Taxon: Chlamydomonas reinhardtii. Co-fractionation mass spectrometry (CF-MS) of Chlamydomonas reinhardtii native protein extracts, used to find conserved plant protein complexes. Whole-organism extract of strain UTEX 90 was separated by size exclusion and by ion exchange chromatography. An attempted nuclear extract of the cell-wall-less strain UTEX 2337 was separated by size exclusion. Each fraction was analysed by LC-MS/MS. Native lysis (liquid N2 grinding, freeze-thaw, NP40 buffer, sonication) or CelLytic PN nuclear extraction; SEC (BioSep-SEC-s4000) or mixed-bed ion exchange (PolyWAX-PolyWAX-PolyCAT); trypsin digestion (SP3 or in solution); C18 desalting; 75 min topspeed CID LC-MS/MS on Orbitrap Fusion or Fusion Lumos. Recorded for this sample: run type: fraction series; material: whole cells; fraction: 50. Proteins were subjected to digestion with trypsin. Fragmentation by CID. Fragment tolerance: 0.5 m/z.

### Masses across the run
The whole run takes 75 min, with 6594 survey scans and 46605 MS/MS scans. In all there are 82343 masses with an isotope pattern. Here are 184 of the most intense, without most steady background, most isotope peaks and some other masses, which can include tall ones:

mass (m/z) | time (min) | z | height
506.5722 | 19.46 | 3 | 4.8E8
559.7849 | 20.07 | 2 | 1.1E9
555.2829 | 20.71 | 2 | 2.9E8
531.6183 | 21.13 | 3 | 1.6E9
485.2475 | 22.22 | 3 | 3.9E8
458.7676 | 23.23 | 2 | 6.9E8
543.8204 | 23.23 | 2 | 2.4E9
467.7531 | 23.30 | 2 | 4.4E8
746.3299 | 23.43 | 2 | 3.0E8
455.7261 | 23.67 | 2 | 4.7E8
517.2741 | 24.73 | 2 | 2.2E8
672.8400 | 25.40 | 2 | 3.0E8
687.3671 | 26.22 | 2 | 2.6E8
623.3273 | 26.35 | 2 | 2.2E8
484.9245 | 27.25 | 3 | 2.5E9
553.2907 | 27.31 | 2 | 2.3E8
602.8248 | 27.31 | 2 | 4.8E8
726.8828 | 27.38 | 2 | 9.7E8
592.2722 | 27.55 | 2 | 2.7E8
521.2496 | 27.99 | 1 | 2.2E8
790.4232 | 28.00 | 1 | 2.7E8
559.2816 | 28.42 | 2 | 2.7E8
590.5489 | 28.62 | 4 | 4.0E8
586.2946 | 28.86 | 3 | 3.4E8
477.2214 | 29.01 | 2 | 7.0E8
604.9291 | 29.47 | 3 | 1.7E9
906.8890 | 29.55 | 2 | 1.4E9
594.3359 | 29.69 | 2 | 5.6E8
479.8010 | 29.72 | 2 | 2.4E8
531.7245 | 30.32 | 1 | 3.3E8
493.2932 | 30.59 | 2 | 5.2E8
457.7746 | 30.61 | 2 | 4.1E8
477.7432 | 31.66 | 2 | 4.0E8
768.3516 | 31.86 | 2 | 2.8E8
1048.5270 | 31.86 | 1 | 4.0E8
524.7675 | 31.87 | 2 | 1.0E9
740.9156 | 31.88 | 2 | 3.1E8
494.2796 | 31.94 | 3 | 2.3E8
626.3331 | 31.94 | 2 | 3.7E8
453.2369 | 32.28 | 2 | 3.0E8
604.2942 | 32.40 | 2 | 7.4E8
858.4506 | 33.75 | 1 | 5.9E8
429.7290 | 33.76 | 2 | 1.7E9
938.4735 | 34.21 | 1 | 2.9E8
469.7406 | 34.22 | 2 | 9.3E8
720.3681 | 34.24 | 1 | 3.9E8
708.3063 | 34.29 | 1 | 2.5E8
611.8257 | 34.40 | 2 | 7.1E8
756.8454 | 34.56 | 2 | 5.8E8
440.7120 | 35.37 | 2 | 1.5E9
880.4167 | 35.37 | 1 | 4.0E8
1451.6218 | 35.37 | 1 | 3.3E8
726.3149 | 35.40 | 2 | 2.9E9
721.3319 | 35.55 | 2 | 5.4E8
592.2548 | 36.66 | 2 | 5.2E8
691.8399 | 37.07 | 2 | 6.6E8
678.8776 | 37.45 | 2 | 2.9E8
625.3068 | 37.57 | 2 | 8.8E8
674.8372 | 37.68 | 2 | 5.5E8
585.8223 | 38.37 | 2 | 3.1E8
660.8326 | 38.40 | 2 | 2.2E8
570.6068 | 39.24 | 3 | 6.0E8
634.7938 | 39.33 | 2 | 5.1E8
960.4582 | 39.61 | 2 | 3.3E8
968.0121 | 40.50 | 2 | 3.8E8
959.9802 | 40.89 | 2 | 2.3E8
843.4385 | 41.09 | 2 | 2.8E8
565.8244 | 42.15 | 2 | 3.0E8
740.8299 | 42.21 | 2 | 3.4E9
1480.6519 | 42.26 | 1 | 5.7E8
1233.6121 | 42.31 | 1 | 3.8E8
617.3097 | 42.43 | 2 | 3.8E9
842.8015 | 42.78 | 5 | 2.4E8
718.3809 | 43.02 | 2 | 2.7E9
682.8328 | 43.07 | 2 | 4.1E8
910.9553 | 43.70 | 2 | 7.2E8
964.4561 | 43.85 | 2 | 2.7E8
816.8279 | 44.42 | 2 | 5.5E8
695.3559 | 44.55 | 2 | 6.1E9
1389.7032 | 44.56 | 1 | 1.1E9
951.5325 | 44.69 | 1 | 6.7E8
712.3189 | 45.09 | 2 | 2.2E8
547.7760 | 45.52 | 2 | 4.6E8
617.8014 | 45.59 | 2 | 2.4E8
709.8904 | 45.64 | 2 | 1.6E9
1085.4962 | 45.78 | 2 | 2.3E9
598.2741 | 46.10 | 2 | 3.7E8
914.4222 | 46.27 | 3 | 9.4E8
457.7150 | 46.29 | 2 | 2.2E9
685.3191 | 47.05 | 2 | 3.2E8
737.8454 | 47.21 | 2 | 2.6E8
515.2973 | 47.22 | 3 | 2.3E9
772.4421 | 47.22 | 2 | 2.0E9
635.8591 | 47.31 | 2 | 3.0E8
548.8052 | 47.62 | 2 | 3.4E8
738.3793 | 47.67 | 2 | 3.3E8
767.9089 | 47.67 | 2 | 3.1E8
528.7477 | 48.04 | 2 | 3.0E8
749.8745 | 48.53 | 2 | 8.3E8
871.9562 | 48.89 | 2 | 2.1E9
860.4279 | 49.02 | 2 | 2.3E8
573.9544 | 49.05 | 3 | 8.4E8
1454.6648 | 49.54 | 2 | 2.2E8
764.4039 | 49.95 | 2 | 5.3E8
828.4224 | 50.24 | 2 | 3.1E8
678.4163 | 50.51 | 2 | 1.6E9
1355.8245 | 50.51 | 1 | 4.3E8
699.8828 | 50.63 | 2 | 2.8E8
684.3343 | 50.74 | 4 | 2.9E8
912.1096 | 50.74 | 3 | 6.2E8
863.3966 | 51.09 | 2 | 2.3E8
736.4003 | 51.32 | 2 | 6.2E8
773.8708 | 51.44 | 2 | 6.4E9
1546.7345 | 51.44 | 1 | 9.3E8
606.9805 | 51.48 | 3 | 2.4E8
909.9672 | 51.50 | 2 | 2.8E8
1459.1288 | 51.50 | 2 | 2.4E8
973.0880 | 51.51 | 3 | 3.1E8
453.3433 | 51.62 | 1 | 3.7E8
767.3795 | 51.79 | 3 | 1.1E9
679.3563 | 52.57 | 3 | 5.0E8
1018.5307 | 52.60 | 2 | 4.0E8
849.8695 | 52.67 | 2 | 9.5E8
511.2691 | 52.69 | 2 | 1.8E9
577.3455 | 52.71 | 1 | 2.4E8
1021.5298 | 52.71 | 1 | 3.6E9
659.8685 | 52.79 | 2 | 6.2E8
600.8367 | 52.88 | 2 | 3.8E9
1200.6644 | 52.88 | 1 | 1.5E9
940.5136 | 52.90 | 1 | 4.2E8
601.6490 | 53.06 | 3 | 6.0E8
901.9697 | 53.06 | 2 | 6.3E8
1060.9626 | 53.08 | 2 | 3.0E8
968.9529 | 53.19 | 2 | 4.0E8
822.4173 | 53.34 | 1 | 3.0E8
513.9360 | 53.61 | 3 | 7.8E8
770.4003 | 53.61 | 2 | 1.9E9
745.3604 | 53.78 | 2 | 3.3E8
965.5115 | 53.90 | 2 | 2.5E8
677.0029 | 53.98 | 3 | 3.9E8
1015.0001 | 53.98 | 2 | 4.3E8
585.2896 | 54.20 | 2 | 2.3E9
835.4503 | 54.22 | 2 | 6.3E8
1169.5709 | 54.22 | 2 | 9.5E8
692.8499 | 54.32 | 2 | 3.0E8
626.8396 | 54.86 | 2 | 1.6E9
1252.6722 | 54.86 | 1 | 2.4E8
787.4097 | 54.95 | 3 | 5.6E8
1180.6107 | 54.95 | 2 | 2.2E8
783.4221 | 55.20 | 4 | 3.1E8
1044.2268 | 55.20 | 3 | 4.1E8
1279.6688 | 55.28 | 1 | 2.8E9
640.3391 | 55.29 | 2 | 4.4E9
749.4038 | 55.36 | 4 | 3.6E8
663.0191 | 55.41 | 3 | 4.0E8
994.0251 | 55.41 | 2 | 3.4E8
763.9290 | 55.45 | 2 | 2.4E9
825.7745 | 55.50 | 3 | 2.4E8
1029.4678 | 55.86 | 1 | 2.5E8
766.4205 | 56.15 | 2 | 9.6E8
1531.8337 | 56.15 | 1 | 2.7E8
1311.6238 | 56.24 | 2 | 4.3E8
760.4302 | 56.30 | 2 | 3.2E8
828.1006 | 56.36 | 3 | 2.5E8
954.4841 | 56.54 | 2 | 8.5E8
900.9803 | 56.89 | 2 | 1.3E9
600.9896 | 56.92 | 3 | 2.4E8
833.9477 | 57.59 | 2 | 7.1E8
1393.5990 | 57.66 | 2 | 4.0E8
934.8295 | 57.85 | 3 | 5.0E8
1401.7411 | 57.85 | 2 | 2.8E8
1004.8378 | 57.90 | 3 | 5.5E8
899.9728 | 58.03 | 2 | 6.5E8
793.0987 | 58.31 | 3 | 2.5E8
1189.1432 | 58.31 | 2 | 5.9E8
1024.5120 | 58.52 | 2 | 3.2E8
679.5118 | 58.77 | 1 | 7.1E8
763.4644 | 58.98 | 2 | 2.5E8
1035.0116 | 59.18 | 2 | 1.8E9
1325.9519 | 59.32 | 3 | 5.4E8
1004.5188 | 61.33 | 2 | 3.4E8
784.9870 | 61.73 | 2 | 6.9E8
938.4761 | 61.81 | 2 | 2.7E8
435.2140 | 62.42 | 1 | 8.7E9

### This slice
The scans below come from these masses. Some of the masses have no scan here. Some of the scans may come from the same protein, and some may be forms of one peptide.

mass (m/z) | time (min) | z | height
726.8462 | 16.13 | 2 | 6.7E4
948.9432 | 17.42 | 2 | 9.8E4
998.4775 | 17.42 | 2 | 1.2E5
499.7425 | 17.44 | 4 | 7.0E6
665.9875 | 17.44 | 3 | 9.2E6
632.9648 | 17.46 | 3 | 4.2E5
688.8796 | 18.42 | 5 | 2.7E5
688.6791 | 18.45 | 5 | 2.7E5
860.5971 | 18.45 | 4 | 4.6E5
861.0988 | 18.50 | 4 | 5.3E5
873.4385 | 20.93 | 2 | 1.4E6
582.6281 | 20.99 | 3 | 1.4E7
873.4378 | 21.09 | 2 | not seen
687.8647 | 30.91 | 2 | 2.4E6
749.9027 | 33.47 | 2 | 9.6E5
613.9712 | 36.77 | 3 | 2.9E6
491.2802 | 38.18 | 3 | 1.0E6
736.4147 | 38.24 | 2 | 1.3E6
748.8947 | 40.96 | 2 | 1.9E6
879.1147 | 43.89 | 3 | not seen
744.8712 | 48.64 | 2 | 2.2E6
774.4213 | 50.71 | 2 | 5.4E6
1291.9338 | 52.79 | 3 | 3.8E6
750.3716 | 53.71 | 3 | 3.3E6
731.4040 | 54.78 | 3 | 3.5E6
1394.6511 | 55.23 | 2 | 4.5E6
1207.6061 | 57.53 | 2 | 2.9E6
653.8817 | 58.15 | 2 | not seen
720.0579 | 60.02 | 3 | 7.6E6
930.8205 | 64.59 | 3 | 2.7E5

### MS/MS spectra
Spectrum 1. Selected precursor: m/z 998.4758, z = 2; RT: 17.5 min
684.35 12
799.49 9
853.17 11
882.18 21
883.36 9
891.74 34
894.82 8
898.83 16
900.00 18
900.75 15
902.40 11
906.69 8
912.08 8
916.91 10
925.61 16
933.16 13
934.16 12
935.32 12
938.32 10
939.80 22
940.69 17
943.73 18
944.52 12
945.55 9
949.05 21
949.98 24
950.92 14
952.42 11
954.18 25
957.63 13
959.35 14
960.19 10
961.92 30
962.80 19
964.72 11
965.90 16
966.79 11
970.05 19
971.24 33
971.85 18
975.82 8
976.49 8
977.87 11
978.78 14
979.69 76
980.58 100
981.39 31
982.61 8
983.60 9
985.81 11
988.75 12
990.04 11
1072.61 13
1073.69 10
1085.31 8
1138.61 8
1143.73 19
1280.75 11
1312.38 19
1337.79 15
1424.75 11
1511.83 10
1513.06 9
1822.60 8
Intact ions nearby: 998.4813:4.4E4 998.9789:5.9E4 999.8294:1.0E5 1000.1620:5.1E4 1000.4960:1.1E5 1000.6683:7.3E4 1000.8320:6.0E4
Rank 1: VDNGVSSGHATATDATSIHR - 99%
Interpreted peaks: y6 (684.35) | y7 (799.49) | y18^2+ (891.74) | y8 (900.75) | y19^2+ (949.05) | y9 (971.85) | y10 (1072.61) | y10 M+1 (1073.69) | y11 (1143.73) | y12 (1280.75) | y13 (1337.79) | y14 (1424.75) | y15 (1511.83)

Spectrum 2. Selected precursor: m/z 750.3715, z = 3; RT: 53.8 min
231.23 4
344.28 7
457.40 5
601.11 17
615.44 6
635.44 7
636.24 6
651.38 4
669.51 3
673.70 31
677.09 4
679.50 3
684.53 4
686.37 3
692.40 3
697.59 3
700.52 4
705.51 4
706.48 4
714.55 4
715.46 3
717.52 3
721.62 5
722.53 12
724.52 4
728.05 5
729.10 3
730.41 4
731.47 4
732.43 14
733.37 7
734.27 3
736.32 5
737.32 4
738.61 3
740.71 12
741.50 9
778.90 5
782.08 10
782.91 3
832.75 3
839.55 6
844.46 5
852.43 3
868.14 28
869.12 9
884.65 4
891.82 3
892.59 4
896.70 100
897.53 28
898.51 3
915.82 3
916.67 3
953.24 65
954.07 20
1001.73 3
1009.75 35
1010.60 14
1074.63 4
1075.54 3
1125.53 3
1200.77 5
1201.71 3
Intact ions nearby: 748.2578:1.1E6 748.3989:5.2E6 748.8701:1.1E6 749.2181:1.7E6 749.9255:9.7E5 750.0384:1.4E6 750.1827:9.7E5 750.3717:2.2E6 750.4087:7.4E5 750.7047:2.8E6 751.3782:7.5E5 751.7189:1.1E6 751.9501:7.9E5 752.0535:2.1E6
Rank 1: VMIIGGDGYC[Carbamidomethyl]GWATALHLSAR isolated at M+1 - 90%
Interpreted peaks: b2 (231.23) | b3 (344.28) | b4 (457.40) | y19^3+ (673.70) | b7 (686.37) | b14-H2O^2+ (732.43) | y14^2+ (782.08) | y15^2+ (839.55) | y16^2+ (868.14) | y17^2+ (896.70) | y18^2+ (953.24) | y19^2+ (1009.75) | y10 (1125.53)

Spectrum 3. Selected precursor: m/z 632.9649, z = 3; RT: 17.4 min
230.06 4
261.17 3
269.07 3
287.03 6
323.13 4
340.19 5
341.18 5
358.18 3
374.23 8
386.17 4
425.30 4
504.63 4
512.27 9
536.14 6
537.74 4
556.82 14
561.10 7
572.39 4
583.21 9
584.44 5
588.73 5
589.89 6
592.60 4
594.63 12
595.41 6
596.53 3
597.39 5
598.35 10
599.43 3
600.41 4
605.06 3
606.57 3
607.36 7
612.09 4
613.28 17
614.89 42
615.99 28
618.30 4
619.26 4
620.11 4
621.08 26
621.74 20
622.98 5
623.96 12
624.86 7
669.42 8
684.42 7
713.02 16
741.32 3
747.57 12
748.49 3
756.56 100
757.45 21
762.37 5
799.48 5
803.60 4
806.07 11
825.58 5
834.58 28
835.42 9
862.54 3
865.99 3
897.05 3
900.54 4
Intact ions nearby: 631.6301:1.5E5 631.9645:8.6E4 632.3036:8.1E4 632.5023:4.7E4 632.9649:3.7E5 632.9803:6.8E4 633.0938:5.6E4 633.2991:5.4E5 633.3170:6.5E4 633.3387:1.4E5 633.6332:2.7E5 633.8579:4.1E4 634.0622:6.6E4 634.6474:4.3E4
Rank 1: DNGVSSGHATATDATSIHR - 99%
Interpreted peaks: b2 (230.06) | b3-H2O (269.07) | b3 (287.03) | b4 (386.17) | y3 (425.30) | y4 (512.27) | y17^3+ (556.82) | y11^2+ (572.39) | y18^3+ (594.63) | b13-H2O^2+ (598.35) | y5 (613.28) | y13^2+ (669.42) | y14^2+ (713.02) | y15-H2O^2+ (747.57) | y15^2+ (756.56) | y7 (799.48) | y16^2+ (806.07) | y17^2+ (834.58) | y8 (900.54)

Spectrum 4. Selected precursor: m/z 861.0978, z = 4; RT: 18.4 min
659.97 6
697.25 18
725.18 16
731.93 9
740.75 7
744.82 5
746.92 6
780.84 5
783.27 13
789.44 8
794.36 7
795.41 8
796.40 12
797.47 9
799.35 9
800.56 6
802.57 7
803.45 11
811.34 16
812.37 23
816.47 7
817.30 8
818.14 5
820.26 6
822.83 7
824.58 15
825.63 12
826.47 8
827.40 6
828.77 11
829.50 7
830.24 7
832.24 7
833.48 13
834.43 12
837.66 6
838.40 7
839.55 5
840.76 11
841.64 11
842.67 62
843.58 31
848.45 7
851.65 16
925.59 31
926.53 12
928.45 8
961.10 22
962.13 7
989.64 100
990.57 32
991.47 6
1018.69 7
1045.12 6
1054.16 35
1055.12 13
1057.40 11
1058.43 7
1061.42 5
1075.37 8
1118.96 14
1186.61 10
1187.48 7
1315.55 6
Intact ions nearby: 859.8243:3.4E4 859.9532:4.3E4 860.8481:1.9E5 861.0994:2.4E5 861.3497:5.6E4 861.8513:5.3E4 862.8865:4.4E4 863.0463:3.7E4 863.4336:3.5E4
Rank 1: EEEGKEDEEEEEGAEDDEEESKEEEEKPK isolated at M+2 - 90%
Interpreted peaks: b12^2+ (731.93) | b7-H2O (799.35) | y13^2+ (803.45) | b7 (817.30) | y15^2+ (925.59) | b8-H2O (928.45) | y16^2+ (961.10) | y17^2+ (989.64) | y18^2+ (1054.16) | b9-H2O (1057.40) | b9 (1075.37) | y19^2+ (1118.96) | b11-H2O (1315.55)

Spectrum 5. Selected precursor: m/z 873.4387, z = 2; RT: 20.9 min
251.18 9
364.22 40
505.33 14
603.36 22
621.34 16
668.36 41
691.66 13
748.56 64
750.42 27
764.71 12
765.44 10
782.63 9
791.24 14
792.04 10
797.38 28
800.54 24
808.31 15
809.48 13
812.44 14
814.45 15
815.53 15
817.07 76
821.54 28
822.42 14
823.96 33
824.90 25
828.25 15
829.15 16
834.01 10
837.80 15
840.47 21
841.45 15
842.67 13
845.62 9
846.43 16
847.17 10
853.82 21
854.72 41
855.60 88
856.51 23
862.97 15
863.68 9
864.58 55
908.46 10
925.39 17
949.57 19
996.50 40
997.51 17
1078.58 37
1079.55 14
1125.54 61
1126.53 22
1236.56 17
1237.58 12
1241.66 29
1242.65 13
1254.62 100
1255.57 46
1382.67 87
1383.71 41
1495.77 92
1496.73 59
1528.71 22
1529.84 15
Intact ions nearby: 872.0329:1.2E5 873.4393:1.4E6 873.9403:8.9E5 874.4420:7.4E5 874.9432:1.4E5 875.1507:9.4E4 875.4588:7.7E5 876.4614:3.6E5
Rank 1: IHLKEEAQEYGTEAK - 99%
Interpreted peaks: b2 (251.18) | b3 (364.22) | y5 (505.33) | b5-H2O (603.36) | b5 (621.34) | y6 (668.36) | y13^2+ (748.56) | b6 (750.42) | y7 (797.38) | b14^2+ (800.54) | y14^2+ (817.07) | b7 (821.54) | b7 M+1 (822.42) | p-H2O^2+ (864.58) | y8-NH3 (908.46) | y8 (925.39) | b8 (949.57) | y9 (996.50) | y9 M+1 (997.51) | b9 (1078.58) | b9 M+1 (1079.55) | y10 (1125.54) | y10 M+1 (1126.53) | y11-H2O (1236.56) | b10 (1241.66) | b10 M+1 (1242.65) | y11 (1254.62) | y11 M+1 (1255.57) | y12 (1382.67) | y12 M+1 (1383.71) | y13 (1495.77) | y13 M+1 (1496.73) | b13 (1528.71) | b13 M+1 (1529.84)

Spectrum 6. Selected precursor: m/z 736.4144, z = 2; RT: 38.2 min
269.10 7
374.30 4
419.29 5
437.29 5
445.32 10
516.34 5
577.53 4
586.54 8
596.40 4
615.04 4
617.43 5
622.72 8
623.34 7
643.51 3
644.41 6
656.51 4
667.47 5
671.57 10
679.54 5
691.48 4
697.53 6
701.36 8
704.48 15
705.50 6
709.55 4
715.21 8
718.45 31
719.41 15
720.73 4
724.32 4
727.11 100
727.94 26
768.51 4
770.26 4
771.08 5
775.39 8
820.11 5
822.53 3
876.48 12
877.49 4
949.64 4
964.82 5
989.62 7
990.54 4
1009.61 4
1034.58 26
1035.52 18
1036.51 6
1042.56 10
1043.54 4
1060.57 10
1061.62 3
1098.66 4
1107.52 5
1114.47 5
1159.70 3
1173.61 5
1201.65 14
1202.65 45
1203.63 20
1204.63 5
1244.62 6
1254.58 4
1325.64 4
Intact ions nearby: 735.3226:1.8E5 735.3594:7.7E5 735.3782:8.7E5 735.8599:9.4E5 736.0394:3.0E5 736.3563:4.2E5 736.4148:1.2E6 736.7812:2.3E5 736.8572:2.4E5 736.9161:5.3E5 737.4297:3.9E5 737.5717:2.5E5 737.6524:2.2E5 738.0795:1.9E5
Rank 1: QALVALTASTAAAQR - 99%
Interpreted peaks: y3 (374.30) | y4 (445.32) | y5 (516.34) | b6 (596.40) | y6 (617.43) | b7-H2O (679.54) | b7 (697.53) | y7 (704.48) | y7 M+1 (705.50) | p-H2O^2+ (727.11) | b8 (768.51) | y8 (775.39) | y9 (876.48) | y9 M+1 (877.49) | y10 (989.62) | y10 M+1 (990.54) | b11-H2O (1009.61) | y11-H2O (1042.56) | y11 (1060.57) | y11 M+1 (1061.62) | b12 (1098.66) | y12 (1159.70)

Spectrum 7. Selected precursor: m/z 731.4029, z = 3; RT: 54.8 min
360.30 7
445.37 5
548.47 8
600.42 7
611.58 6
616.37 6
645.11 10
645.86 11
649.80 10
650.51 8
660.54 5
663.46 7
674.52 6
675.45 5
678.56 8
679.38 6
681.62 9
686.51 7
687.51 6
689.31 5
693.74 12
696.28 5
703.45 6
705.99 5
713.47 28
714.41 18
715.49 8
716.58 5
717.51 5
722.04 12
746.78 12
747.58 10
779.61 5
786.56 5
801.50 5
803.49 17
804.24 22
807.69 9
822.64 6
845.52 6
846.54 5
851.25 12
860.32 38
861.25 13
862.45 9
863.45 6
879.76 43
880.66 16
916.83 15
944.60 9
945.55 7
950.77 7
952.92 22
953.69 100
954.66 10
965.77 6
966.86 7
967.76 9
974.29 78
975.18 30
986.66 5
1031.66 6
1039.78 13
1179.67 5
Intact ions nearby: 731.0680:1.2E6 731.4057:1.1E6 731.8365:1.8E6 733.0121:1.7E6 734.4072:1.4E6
Rank 1: LMDIIIHSLYSNKDIFLR isolated at M+1 - 99%
Interpreted peaks: b3 (360.30) | y4 (548.47) | b10^2+ (600.42) | y16^3+ (649.80) | y5 (663.46) | y11^2+ (678.56) | y17^3+ (693.74) | y12^2+ (746.78) | y13^2+ (803.49) | b14^2+ (822.64) | y14^2+ (860.32) | y15^2+ (916.83) | b16^2+ (952.92) | y16^2+ (974.29) | y17^2+ (1039.78)

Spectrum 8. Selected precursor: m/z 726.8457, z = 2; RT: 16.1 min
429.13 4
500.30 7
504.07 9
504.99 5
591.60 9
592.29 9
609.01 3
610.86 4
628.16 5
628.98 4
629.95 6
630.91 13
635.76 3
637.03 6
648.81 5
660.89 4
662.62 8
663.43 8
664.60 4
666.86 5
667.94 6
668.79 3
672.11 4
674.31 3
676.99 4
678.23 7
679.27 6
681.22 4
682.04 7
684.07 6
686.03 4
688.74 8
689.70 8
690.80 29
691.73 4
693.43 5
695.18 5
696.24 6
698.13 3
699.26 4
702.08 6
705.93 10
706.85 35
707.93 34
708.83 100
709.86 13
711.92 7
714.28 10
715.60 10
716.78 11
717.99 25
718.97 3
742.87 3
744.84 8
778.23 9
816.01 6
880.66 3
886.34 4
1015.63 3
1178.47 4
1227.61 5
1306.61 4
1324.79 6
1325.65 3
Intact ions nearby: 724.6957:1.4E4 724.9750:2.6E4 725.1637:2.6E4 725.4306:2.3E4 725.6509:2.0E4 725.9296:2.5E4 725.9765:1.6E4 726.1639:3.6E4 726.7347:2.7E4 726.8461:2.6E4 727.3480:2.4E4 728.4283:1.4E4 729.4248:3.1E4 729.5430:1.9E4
Rank 1: KPSDVTEEEYQK - 90%
Interpreted peaks: y11^2+ (662.62) | y5-H2O (678.23) | y5 (696.24) | p-H2O^2+ (717.99) | b8 (886.34) | b9 (1015.63) | b10 (1178.47) | y10 (1227.61)

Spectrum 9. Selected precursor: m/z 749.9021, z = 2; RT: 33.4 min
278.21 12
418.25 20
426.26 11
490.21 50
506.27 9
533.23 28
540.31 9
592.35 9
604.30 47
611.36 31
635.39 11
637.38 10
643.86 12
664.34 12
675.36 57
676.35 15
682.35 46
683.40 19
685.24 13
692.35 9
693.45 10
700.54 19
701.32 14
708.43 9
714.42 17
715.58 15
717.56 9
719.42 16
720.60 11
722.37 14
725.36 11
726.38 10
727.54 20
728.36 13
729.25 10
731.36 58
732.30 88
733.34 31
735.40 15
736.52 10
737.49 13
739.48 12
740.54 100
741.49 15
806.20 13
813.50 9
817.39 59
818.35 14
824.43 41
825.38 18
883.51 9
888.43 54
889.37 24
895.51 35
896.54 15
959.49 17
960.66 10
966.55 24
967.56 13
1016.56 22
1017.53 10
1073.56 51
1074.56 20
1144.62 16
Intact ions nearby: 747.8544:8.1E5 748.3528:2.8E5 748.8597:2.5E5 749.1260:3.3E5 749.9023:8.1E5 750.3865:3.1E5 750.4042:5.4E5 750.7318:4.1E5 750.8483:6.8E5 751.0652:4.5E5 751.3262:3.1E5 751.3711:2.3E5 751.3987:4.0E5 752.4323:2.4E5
Rank 1: VLAAAGGAAAAAADTAAR - 99%
Interpreted peaks: y4 (418.25) | b5 (426.26) | y5 (533.23) | b7 (540.31) | y6 (604.30) | b8 (611.36) | y16^2+ (643.86) | b9-H2O (664.34) | y7 (675.36) | y7 M+1 (676.35) | b9 (682.35) | b9 M+1 (683.40) | y17^2+ (700.54) | b10-H2O (735.40) | p-H2O^2+ (740.54) | y9 (817.39) | y9 M+1 (818.35) | b11 (824.43) | b11 M+1 (825.38) | y10 (888.43) | y10 M+1 (889.37) | b12 (895.51) | b12 M+1 (896.54) | y11 (959.49) | y11 M+1 (960.66) | b13 (966.55) | b13 M+1 (967.56) | y12 (1016.56) | y12 M+1 (1017.53) | y13 (1073.56) | y13 M+1 (1074.56) | y14 (1144.62)

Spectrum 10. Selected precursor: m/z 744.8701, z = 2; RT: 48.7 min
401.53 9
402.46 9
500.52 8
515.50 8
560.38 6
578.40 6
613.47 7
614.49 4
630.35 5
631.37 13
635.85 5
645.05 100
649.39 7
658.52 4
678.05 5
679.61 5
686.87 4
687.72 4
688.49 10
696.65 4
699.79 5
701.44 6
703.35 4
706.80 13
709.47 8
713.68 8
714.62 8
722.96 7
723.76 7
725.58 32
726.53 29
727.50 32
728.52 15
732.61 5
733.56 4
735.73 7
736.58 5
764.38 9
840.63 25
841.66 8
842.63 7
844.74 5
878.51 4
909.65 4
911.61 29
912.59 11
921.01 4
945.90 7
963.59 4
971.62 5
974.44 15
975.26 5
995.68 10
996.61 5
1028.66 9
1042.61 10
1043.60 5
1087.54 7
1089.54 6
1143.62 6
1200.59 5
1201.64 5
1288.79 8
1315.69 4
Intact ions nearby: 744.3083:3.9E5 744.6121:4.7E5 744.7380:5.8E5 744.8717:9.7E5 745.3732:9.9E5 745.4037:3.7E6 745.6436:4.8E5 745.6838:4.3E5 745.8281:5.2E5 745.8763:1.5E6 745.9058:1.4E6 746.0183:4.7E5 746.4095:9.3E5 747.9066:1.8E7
Rank 1: TDETMADPLLLNR - 99%
Interpreted peaks: y4 (515.50) | b5-H2O (560.38) | b5 (578.40) | b6-H2O (631.37) | b6 (649.39) | y6 (725.58) | b7 (764.38) | y7 (840.63) | y7 M+1 (841.66) | y8 (911.61) | y8 M+1 (912.59) | b9 (974.44) | b9 M+1 (975.26) | y9 (1042.61) | y9 M+1 (1043.60) | b10 (1087.54) | y10 (1143.62) | b11 (1200.59)

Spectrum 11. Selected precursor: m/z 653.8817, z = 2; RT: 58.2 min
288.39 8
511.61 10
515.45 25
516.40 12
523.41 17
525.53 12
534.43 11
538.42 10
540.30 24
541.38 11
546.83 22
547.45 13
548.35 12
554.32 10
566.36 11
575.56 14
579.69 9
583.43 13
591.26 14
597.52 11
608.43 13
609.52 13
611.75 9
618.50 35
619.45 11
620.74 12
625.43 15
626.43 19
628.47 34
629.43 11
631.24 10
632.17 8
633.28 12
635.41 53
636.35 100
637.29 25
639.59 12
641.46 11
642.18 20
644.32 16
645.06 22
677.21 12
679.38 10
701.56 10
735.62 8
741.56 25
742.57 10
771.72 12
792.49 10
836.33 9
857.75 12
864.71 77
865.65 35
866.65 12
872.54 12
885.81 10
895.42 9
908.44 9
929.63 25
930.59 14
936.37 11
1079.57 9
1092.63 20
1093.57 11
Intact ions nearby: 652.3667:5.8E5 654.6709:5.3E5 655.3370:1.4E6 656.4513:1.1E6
Rank 1: LTYGMILNLLR - 99%
Interpreted peaks: y2 (288.39) | y4 (515.45) | y9^2+ (546.83) | b5 (566.36) | y10^2+ (597.52) | y5 (628.47) | y5 M+1 (629.43) | p-H2O^2+ (645.06) | b6 (679.38) | y6 (741.56) | y6 M+1 (742.57) | b7 (792.49) | y7 (872.54) | y8 (929.63) | y8 M+1 (930.59) | y9 (1092.63) | y9 M+1 (1093.57)

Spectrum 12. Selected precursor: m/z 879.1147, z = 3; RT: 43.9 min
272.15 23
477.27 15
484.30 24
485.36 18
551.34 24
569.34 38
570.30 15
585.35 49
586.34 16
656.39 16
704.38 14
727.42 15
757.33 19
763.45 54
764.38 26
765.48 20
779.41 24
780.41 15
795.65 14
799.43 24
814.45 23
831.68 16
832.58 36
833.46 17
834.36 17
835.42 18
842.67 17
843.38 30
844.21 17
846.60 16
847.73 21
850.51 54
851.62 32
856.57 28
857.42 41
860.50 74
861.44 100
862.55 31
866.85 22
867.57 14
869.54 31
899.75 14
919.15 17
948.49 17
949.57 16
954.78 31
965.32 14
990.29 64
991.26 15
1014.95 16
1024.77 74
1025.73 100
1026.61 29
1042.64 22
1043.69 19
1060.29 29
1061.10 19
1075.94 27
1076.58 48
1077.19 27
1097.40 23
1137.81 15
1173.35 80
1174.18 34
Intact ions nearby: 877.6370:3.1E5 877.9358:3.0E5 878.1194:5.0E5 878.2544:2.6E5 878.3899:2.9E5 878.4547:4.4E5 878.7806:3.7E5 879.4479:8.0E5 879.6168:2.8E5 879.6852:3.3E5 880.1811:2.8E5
Rank 1: GAGAAGLAPGGVGGGSGVGGVSTAAAAATPDPR isolated at M+1 - 90%
Interpreted peaks: y2 (272.15) | y4 (484.30) | b8-H2O (551.34) | b8 or b16^2+ (569.34) | y5 (585.35) | y5 M+1 (586.34) | y6 (656.39) | b20^2+ (704.38) | y7 (727.42) | b12-H2O (861.44) | b12-H2O M+1 (862.55) | y9 (869.54) | b25^2+ or y22-H2O^2+ (919.15) | b26^2+ (954.78) | b27^2+ (990.29) | b28^2+ (1025.73) | b29^2+ (1075.94) | b31-H2O^2+ (1173.35)

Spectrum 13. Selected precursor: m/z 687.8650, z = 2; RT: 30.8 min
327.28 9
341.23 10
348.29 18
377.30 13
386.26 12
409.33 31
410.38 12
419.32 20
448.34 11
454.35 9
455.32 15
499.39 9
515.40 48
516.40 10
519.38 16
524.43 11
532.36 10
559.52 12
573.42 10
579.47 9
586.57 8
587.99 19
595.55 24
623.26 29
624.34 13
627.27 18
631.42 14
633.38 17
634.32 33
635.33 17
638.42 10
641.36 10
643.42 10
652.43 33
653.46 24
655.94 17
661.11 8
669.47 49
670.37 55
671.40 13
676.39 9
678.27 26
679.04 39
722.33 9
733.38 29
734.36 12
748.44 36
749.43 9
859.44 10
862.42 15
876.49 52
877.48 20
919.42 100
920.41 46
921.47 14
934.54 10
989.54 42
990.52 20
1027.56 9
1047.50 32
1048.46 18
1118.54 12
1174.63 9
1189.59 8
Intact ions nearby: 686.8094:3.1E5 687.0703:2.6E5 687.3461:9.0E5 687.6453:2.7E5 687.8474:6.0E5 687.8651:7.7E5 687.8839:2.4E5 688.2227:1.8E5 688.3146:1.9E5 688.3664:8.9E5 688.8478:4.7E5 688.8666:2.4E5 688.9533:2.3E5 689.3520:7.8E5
Rank 1: LSGQLQDTLASNK - 99%
Interpreted peaks: y3 (348.29) | b4 (386.26) | y4 (419.32) | b5 (499.39) | y5 (532.36) | y10^2+ (559.52) | y11^2+ (587.99) | y12^2+ (631.42) | y6 (633.38) | p-H2O^2+ (679.04) | y7 (748.44) | y7 M+1 (749.43) | y8-NH3 (859.44) | y8 (876.49) | y8 M+1 (877.48) | y9 (989.54) | y9 M+1 (990.52) | b10 (1027.56) | y11 (1174.63)

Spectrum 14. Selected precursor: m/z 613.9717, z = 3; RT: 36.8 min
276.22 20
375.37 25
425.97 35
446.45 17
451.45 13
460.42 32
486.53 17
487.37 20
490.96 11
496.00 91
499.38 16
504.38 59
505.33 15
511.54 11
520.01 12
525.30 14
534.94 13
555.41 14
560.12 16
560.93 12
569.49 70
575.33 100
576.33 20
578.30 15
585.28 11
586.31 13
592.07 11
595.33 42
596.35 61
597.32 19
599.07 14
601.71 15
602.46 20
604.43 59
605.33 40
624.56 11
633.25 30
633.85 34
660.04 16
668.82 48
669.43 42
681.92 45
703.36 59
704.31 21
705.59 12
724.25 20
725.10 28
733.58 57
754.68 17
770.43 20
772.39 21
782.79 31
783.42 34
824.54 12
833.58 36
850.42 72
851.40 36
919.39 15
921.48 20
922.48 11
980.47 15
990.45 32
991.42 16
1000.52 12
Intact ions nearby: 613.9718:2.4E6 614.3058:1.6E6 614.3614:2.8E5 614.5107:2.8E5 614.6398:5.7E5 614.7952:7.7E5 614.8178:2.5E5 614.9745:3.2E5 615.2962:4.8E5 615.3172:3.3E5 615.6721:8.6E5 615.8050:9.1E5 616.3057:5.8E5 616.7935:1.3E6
Rank 1: VRDSGEQFAFQAEVTR - 99%
Interpreted peaks: y2 (276.22) | y3 (375.37) | y7^2+ (425.97) | b8^2+ (460.42) | b9^2+ (496.00) | y4 (504.38) | y4 M+1 (505.33) | y9^2+ (534.94) | b10^2+ (569.49) | y5 (575.33) | y5 M+1 (576.33) | y10^2+ (599.07) | b11^2+ (633.25) | b12^2+ (668.82) | y6 (703.36) | y6 M+1 (704.31) | b13^2+ (733.58) | b7 (772.39) | b14^2+ (782.79) | b15-H2O^2+ (824.54) | b15^2+ (833.58) | y7 (850.42) | y7 M+1 (851.40) | b8 (919.39) | y8 (921.48) | y8 M+1 (922.48) | b9 (990.45) | b9 M+1 (991.42)

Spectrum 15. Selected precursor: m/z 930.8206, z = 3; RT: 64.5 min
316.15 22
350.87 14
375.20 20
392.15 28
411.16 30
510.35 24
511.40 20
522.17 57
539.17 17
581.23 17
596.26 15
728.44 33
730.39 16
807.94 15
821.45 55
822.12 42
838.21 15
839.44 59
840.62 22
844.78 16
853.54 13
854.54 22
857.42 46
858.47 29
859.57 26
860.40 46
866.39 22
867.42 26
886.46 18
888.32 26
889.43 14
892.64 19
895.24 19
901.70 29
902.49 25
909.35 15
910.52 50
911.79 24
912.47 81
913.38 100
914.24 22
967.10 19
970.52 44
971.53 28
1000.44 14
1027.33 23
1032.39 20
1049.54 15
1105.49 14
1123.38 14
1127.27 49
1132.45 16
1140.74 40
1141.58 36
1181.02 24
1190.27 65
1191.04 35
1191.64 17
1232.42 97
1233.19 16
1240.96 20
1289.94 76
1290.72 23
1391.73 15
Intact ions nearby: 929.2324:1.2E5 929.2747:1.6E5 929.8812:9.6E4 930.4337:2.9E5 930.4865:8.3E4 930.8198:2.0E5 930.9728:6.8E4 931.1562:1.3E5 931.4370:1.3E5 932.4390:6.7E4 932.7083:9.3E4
Rank 1: DLGLQPHLLADSMIDSLLEFAVTYK isolated at M+1 - 99%
Interpreted peaks: y3 (411.16) | y4 (510.35) | y5 (581.23) | y6 (728.44) | y7 (857.42) | y7 M+1 (858.47) | y15^2+ (866.39) | b17^2+ (910.52) | b18^2+ (967.10) | y8 (970.52) | y8 M+1 (971.53) | b20^2+ (1105.49) | b21^2+ (1140.74) | b22^2+ (1190.27) | b23^2+ (1240.96) | b13 (1391.73)

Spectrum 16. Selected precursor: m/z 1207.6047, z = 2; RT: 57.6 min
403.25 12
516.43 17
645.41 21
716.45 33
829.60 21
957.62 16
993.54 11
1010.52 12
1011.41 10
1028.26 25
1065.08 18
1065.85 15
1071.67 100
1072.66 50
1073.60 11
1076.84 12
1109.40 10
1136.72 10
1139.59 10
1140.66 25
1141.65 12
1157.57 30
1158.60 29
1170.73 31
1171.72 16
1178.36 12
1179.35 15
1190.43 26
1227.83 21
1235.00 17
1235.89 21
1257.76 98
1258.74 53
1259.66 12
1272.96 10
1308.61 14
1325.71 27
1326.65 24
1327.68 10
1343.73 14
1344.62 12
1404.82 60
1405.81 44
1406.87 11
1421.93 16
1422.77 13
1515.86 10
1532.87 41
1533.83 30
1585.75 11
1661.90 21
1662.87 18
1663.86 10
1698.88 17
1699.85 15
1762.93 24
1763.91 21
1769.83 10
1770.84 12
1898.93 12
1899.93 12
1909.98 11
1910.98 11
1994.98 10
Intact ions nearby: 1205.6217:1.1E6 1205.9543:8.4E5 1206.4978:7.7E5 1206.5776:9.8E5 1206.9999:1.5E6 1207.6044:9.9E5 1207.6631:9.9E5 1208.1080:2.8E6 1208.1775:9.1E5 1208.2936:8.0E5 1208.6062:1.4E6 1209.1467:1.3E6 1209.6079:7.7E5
Rank 1: VYNQFTEQFSVNQLAEIVER - 99%
Interpreted peaks: y3 (403.25) | y4 (516.43) | y5 (645.41) | y6 (716.45) | y7 (829.60) | y8 (957.62) | b8-NH3 (993.54) | b8 (1010.52) | y9 (1071.67) | y9 M+1 (1072.66) | y18^2+ (1076.84) | b9-H2O (1139.59) | b9-NH3 (1140.66) | b9-NH3 M+1 (1141.65) | b9 (1157.57) | y10 (1170.73) | y10 M+1 (1171.72) | y11 (1257.76) | y11 M+1 (1258.74) | b11-H2O (1325.71) | b11 (1343.73) | b11 M+1 (1344.62) | y12 (1404.82) | y12 M+1 (1405.81) | y13-NH3 (1515.86) | y13 (1532.87) | y13 M+1 (1533.83) | b13 (1585.75) | y14 (1661.90) | y14 M+1 (1662.87) | b14 (1698.88) | b14 M+1 (1699.85) | y15 (1762.93) | y15 M+1 (1763.91) | b15 (1769.83) | b15 M+1 (1770.84) | b16 (1898.93) | b16 M+1 (1899.93) | y16 (1909.98) | y16 M+1 (1910.98) | b17-NH3 (1994.98)

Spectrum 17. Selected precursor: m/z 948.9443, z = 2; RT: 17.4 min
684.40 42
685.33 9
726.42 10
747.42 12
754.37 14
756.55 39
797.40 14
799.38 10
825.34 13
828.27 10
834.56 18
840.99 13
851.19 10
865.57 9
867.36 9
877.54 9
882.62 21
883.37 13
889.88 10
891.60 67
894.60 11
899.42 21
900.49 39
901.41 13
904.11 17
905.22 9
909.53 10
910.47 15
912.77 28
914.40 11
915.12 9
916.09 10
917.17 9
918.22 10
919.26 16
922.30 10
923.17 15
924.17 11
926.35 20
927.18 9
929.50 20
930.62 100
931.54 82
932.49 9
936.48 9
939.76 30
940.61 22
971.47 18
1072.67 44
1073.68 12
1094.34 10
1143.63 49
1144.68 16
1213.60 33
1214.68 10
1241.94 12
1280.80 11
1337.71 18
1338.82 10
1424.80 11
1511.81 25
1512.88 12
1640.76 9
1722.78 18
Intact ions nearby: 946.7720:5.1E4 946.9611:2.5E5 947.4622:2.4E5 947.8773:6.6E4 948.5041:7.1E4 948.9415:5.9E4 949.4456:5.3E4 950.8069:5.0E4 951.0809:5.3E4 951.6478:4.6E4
The same neutral mass as scan 3, in a different charge state and at about the same time. The peaks in common include that scan's y7, y8, y15^2+ and y17^2+.
Rank 1: DNGVSSGHATATDATSIHR - 99%
Interpreted peaks: y6 (684.40) | y6 M+1 (685.33) | a8 (726.42) | b8 (754.37) | y15^2+ (756.55) | y7 (799.38) | b9 (825.34) | y17^2+ (834.56) | y18^2+ (891.60) | y8 (900.49) | y8 M+1 (901.41) | b10 (926.35) | b10 M+1 (927.18) | y9 (971.47) | y10 (1072.67) | y10 M+1 (1073.68) | y11 (1143.63) | y11 M+1 (1144.68) | b13 (1213.60) | b13 M+1 (1214.68) | y12 (1280.80) | y13 (1337.71) | y13 M+1 (1338.82) | y14 (1424.80) | y15 (1511.81) | y15 M+1 (1512.88) | b18 (1722.78)

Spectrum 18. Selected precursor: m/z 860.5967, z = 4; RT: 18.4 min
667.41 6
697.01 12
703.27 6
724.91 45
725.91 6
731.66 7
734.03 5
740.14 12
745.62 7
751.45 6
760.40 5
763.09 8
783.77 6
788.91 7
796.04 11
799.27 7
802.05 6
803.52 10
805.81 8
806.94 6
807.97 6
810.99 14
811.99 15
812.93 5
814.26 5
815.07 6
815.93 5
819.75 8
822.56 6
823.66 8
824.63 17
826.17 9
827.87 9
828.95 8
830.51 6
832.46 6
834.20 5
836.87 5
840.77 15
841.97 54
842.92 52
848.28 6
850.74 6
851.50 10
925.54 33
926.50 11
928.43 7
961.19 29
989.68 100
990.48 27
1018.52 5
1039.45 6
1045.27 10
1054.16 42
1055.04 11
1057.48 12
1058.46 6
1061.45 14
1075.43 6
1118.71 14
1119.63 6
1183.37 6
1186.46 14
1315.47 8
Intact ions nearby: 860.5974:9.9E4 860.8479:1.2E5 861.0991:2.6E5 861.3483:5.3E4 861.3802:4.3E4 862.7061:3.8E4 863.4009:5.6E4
Rank 1: EEEGKEDEEEEEGAEDDEEESKEEEEKPK - 90%
Interpreted peaks: b14^2+ (796.04) | b7-H2O (799.27) | y13^2+ (803.52) | b15-H2O^2+ or b22^3+ (851.50) | y15^2+ (925.54) | b8-H2O (928.43) | y16^2+ (961.19) | y17^2+ (989.68) | y18^2+ (1054.16) | b9-H2O (1057.48) | y27^3+ (1061.45) | b9 (1075.43) | y19^2+ (1118.71) | b10-H2O (1186.46) | b11-H2O (1315.47)

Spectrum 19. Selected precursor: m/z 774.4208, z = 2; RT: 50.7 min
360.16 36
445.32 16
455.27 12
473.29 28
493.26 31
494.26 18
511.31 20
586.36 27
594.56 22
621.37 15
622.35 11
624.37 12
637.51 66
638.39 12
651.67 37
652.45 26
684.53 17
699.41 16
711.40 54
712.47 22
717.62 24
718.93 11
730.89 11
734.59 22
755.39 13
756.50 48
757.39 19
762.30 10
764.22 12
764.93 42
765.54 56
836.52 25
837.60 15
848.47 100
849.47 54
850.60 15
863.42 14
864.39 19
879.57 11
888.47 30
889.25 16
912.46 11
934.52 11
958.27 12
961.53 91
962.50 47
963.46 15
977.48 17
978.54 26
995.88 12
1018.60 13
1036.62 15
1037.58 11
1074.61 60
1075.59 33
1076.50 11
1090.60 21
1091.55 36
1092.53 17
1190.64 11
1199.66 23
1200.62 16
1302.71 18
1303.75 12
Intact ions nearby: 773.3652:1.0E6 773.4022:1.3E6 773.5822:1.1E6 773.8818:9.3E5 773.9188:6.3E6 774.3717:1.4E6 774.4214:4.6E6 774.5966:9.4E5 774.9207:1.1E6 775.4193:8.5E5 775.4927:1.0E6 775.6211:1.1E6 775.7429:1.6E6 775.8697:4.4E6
Rank 1: LMDIIIHSLYSNK isolated at M+1 - 99%
Interpreted peaks: b3 (360.16) | a4 (445.32) | b4-H2O (455.27) | b4 (473.29) | y4-H2O (493.26) | y4 (511.31) | b5 (586.36) | y10^2+ (594.56) | y5 (624.37) | b6 (699.41) | y6 (711.40) | y6 M+1 (712.47) | y12^2+ (717.62) | p-H2O^2+ (764.93) | b7 (836.52) | b7 M+1 (837.60) | y7 (848.47) | y7 M+1 (849.47) | y8 (961.53) | y8 M+1 (962.50) | b9-H2O (1018.60) | b9 (1036.62) | b9 M+1 (1037.58) | y9 (1074.61) | y9 M+1 (1075.59) | b10 (1199.66) | b10 M+1 (1200.62) | y11 (1302.71) | y11 M+1 (1303.75)

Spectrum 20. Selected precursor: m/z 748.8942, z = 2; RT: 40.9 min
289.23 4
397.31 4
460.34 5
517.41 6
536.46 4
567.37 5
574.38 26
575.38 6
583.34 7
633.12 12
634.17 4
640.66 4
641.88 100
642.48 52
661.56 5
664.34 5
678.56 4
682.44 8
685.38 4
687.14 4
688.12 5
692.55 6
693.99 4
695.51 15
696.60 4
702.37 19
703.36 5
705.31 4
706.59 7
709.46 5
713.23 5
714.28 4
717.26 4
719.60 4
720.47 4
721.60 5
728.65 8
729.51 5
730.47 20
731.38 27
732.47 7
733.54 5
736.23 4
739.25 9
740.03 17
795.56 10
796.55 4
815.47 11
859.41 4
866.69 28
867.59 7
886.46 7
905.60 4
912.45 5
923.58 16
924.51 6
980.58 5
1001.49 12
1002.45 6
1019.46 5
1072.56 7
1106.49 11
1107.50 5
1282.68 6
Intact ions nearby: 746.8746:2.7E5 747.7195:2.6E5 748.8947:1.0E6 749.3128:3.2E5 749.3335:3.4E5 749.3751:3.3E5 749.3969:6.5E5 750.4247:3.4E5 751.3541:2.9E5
Rank 1: ITPLADALQGGGGGGGR - 99%
Interpreted peaks: y3 (289.23) | a4 (397.31) | y6 (460.34) | y7 (517.41) | y8 (574.38) | y8 M+1 (575.38) | a6 (583.34) | y15-H2O^2+ (633.12) | y15^2+ (641.88) | b7-H2O (664.34) | b7 (682.44) | y9-NH3 (685.38) | y16^2+ (692.55) | y9 (702.37) | y9 M+1 (703.36) | p-H2O^2+ (740.03) | b8 (795.56) | b8 M+1 (796.55) | y10 (815.47) | y11 (886.46) | b9-H2O (905.60) | b9 (923.58) | b9 M+1 (924.51) | b10 (980.58) | y12 (1001.49) | y12 M+1 (1002.45) | y13 (1072.56) | y15 (1282.68)

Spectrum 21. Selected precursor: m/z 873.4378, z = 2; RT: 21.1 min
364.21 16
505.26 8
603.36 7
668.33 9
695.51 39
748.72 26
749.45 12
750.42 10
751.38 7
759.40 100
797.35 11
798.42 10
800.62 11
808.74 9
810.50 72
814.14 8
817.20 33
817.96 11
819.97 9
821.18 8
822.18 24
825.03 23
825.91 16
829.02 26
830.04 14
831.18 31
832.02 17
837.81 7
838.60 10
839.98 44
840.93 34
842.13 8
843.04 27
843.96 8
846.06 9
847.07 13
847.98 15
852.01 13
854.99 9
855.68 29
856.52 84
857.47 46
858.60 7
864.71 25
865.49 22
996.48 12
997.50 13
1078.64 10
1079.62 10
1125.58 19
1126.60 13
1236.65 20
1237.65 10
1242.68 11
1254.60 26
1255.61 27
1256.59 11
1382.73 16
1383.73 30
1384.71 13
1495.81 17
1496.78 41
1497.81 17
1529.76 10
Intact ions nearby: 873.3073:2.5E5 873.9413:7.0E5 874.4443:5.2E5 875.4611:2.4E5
The same precursor as scan 5 and at about the same time. The peaks in common include that scan's y7, y9, y10, y11, y12, y13, y13^2+ and y14^2+.
Rank 1: IHLKEEAQEYGTEAK - 99%
Interpreted peaks: b3 (364.21) | y5 (505.26) | b5-H2O (603.36) | y6 (668.33) | y13^2+ (748.72) | y7 (797.35) | b14^2+ (800.62) | y14^2+ (817.20) | p-H2O^2+ (864.71) | y9 (996.48) | b9 (1078.64) | y10 (1125.58) | y10 M+1 (1126.60) | y11-H2O (1236.65) | y11-H2O M+1 (1237.65) | y11 (1254.60) | y12 (1382.73) | y13 (1495.81)

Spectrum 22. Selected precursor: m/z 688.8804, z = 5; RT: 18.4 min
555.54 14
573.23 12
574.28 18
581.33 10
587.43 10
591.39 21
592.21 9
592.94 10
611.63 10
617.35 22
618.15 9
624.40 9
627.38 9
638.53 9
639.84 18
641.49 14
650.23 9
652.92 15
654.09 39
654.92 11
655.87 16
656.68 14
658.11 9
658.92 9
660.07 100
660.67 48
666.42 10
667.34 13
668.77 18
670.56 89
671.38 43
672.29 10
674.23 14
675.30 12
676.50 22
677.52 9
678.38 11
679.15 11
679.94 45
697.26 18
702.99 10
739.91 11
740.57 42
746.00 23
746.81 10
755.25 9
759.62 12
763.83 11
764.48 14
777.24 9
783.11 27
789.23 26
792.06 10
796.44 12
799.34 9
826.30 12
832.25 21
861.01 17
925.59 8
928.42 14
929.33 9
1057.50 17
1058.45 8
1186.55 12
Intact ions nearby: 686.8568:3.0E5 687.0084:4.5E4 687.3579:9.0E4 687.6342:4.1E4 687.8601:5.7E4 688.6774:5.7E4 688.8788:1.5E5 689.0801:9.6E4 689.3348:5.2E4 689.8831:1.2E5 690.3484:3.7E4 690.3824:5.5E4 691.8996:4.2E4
Rank 1: EEEGKEDEEEEEGAEDDEEESKEEEEKPK isolated at M+1 - 80%
Interpreted peaks: b5 (573.23) | y17^3+ (660.07) | b11^2+ (667.34) | b7-H2O (799.34) | y15^2+ (925.59)

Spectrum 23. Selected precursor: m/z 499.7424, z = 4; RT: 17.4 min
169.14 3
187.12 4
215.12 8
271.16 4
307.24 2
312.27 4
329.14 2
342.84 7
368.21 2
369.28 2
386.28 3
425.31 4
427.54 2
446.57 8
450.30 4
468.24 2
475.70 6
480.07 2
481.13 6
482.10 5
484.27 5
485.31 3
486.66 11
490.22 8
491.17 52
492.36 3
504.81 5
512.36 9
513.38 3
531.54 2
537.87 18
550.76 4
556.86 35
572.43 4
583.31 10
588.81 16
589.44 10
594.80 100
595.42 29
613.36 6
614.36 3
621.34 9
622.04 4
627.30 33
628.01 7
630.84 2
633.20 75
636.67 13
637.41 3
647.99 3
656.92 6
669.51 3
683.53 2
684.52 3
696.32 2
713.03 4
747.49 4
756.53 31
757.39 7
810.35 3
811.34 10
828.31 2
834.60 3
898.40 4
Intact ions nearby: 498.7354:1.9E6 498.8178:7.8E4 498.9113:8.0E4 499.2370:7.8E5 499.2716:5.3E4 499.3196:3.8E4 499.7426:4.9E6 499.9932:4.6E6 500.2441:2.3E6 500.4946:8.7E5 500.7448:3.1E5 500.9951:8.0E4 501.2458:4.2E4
Relative to scan 3, the neutral mass is about 99.07 Da heavier. The two peak together, so the shorter may have broken off the longer in the ion source. Shared peaks include that scan's y3, y4, y5, y13^2+, y14^2+, y15^2+, y17^3+ and y18^3+. Moved by the same mass: scan 3's b2 to 329.14 (b3 here), b3 to 386.28 (b4 here).
Rank 1: VDNGVSSGHATATDATSIHR - 99%
Interpreted peaks: a2 (187.12) | b2 (215.12) | b3 (329.14) | b4-H2O (368.21) | b4 (386.28) | y3 (425.31) | y13^3+ (446.57) | b5-NH3 (468.24) | y9^2+ (486.66) | y4 (512.36) | y16^3+ (537.87) | y17^3+ (556.86) | y18-H2O^3+ (588.81) | y18^3+ (594.80) | y5-H2O (595.42) | y5 (613.36) | y5 M+1 (614.36) | y19^3+ (633.20) | b14^2+ (656.92) | y13^2+ (669.51) | y6 (684.52) | y14^2+ (713.03) | y15^2+ (756.53)

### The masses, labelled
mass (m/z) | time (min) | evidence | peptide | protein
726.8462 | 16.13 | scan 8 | KPSDVTEEEYQK | HSP90B
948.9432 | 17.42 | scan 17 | DNGVSSGHATATDATSIHR | HSP90B
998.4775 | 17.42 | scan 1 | VDNGVSSGHATATDATSIHR | HSP90B
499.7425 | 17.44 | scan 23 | VDNGVSSGHATATDATSIHR | HSP90B
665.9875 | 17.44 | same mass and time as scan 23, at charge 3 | VDNGVSSGHATATDATSIHR | HSP90B
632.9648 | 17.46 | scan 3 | DNGVSSGHATATDATSIHR | HSP90B
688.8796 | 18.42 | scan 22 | EEEGKEDEEEEEGAEDDEEESKEEEEKPK isolated at M+1 (uncertain) | HSP90B, if the peptide is right
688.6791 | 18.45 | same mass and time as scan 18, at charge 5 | EEEGKEDEEEEEGAEDDEEESKEEEEKPK | HSP90B
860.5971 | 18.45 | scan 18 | EEEGKEDEEEEEGAEDDEEESKEEEEKPK | HSP90B
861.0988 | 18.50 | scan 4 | EEEGKEDEEEEEGAEDDEEESKEEEEKPK isolated at M+2 | HSP90B
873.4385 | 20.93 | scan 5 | IHLKEEAQEYGTEAK | HSP90B
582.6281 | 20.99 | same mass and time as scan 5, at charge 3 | IHLKEEAQEYGTEAK | HSP90B
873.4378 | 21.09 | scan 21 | IHLKEEAQEYGTEAK | HSP90B
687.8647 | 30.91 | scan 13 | LSGQLQDTLASNK | Antiviral helicase (A0A2K3D8T8)
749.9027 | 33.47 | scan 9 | VLAAAGGAAAAAADTAAR | Antiviral helicase (A0A2K3D8T8)
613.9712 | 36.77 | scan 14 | VRDSGEQFAFQAEVTR | HSP90B
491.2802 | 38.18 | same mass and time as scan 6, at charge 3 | QALVALTASTAAAQR | Antiviral helicase (A0A2K3D8T8)
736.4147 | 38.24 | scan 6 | QALVALTASTAAAQR | Antiviral helicase (A0A2K3D8T8)
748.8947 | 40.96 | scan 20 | ITPLADALQGGGGGGGR | Antiviral helicase (A0A2K3D8T8)
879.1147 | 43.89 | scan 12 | GAGAAGLAPGGVGGGSGVGGVSTAAAAATPDPR isolated at M+1 | Antiviral helicase (A0A2K3D8T8)
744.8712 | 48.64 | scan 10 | TDETMADPLLLNR | SQD1
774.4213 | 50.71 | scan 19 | LMDIIIHSLYSNK isolated at M+1 | HSP90B
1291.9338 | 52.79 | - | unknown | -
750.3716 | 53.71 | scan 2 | VMIIGGDGYC[Carbamidomethyl]GWATALHLSAR isolated at M+1 | SQD1
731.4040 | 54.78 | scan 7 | LMDIIIHSLYSNKDIFLR isolated at M+1 | HSP90B
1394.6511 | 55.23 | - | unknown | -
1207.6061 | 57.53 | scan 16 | VYNQFTEQFSVNQLAEIVER | SQD1
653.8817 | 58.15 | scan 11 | LTYGMILNLLR | Antiviral helicase (A0A2K3D8T8)
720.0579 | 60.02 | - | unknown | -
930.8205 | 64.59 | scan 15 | DLGLQPHLLADSMIDSLLEFAVTYK isolated at M+1 | SQD1

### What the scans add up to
- Scans 1, 3, 4, 5, 7, 8, 14, 17, 18, 19, 21 and 23: 8 peptides of Heat shock protein 90B (HSP90B, A0A220IUF1). These scans cover residues 36-55, 65-98, 243-257, 298-326 and 349-360 of its 819 residues. Scan 22 may belong here too.
- Scans 2, 10, 15 and 16: 4 peptides of UDP-sulfoquinovose synthase (SQD1, Q763T6). These scans cover residues 85-105, 298-310, 371-390 and 425-449 of its 479 residues.
- Scans 6, 9, 11, 12, 13 and 20: 6 peptides of Antiviral helicase (CHLRE_11g482483v5, A0A2K3D8T8). These scans cover residues 311-327, 392-409, 965-975, 1045-1057, 1116-1148 and 1420-1434 of its 1531 residues.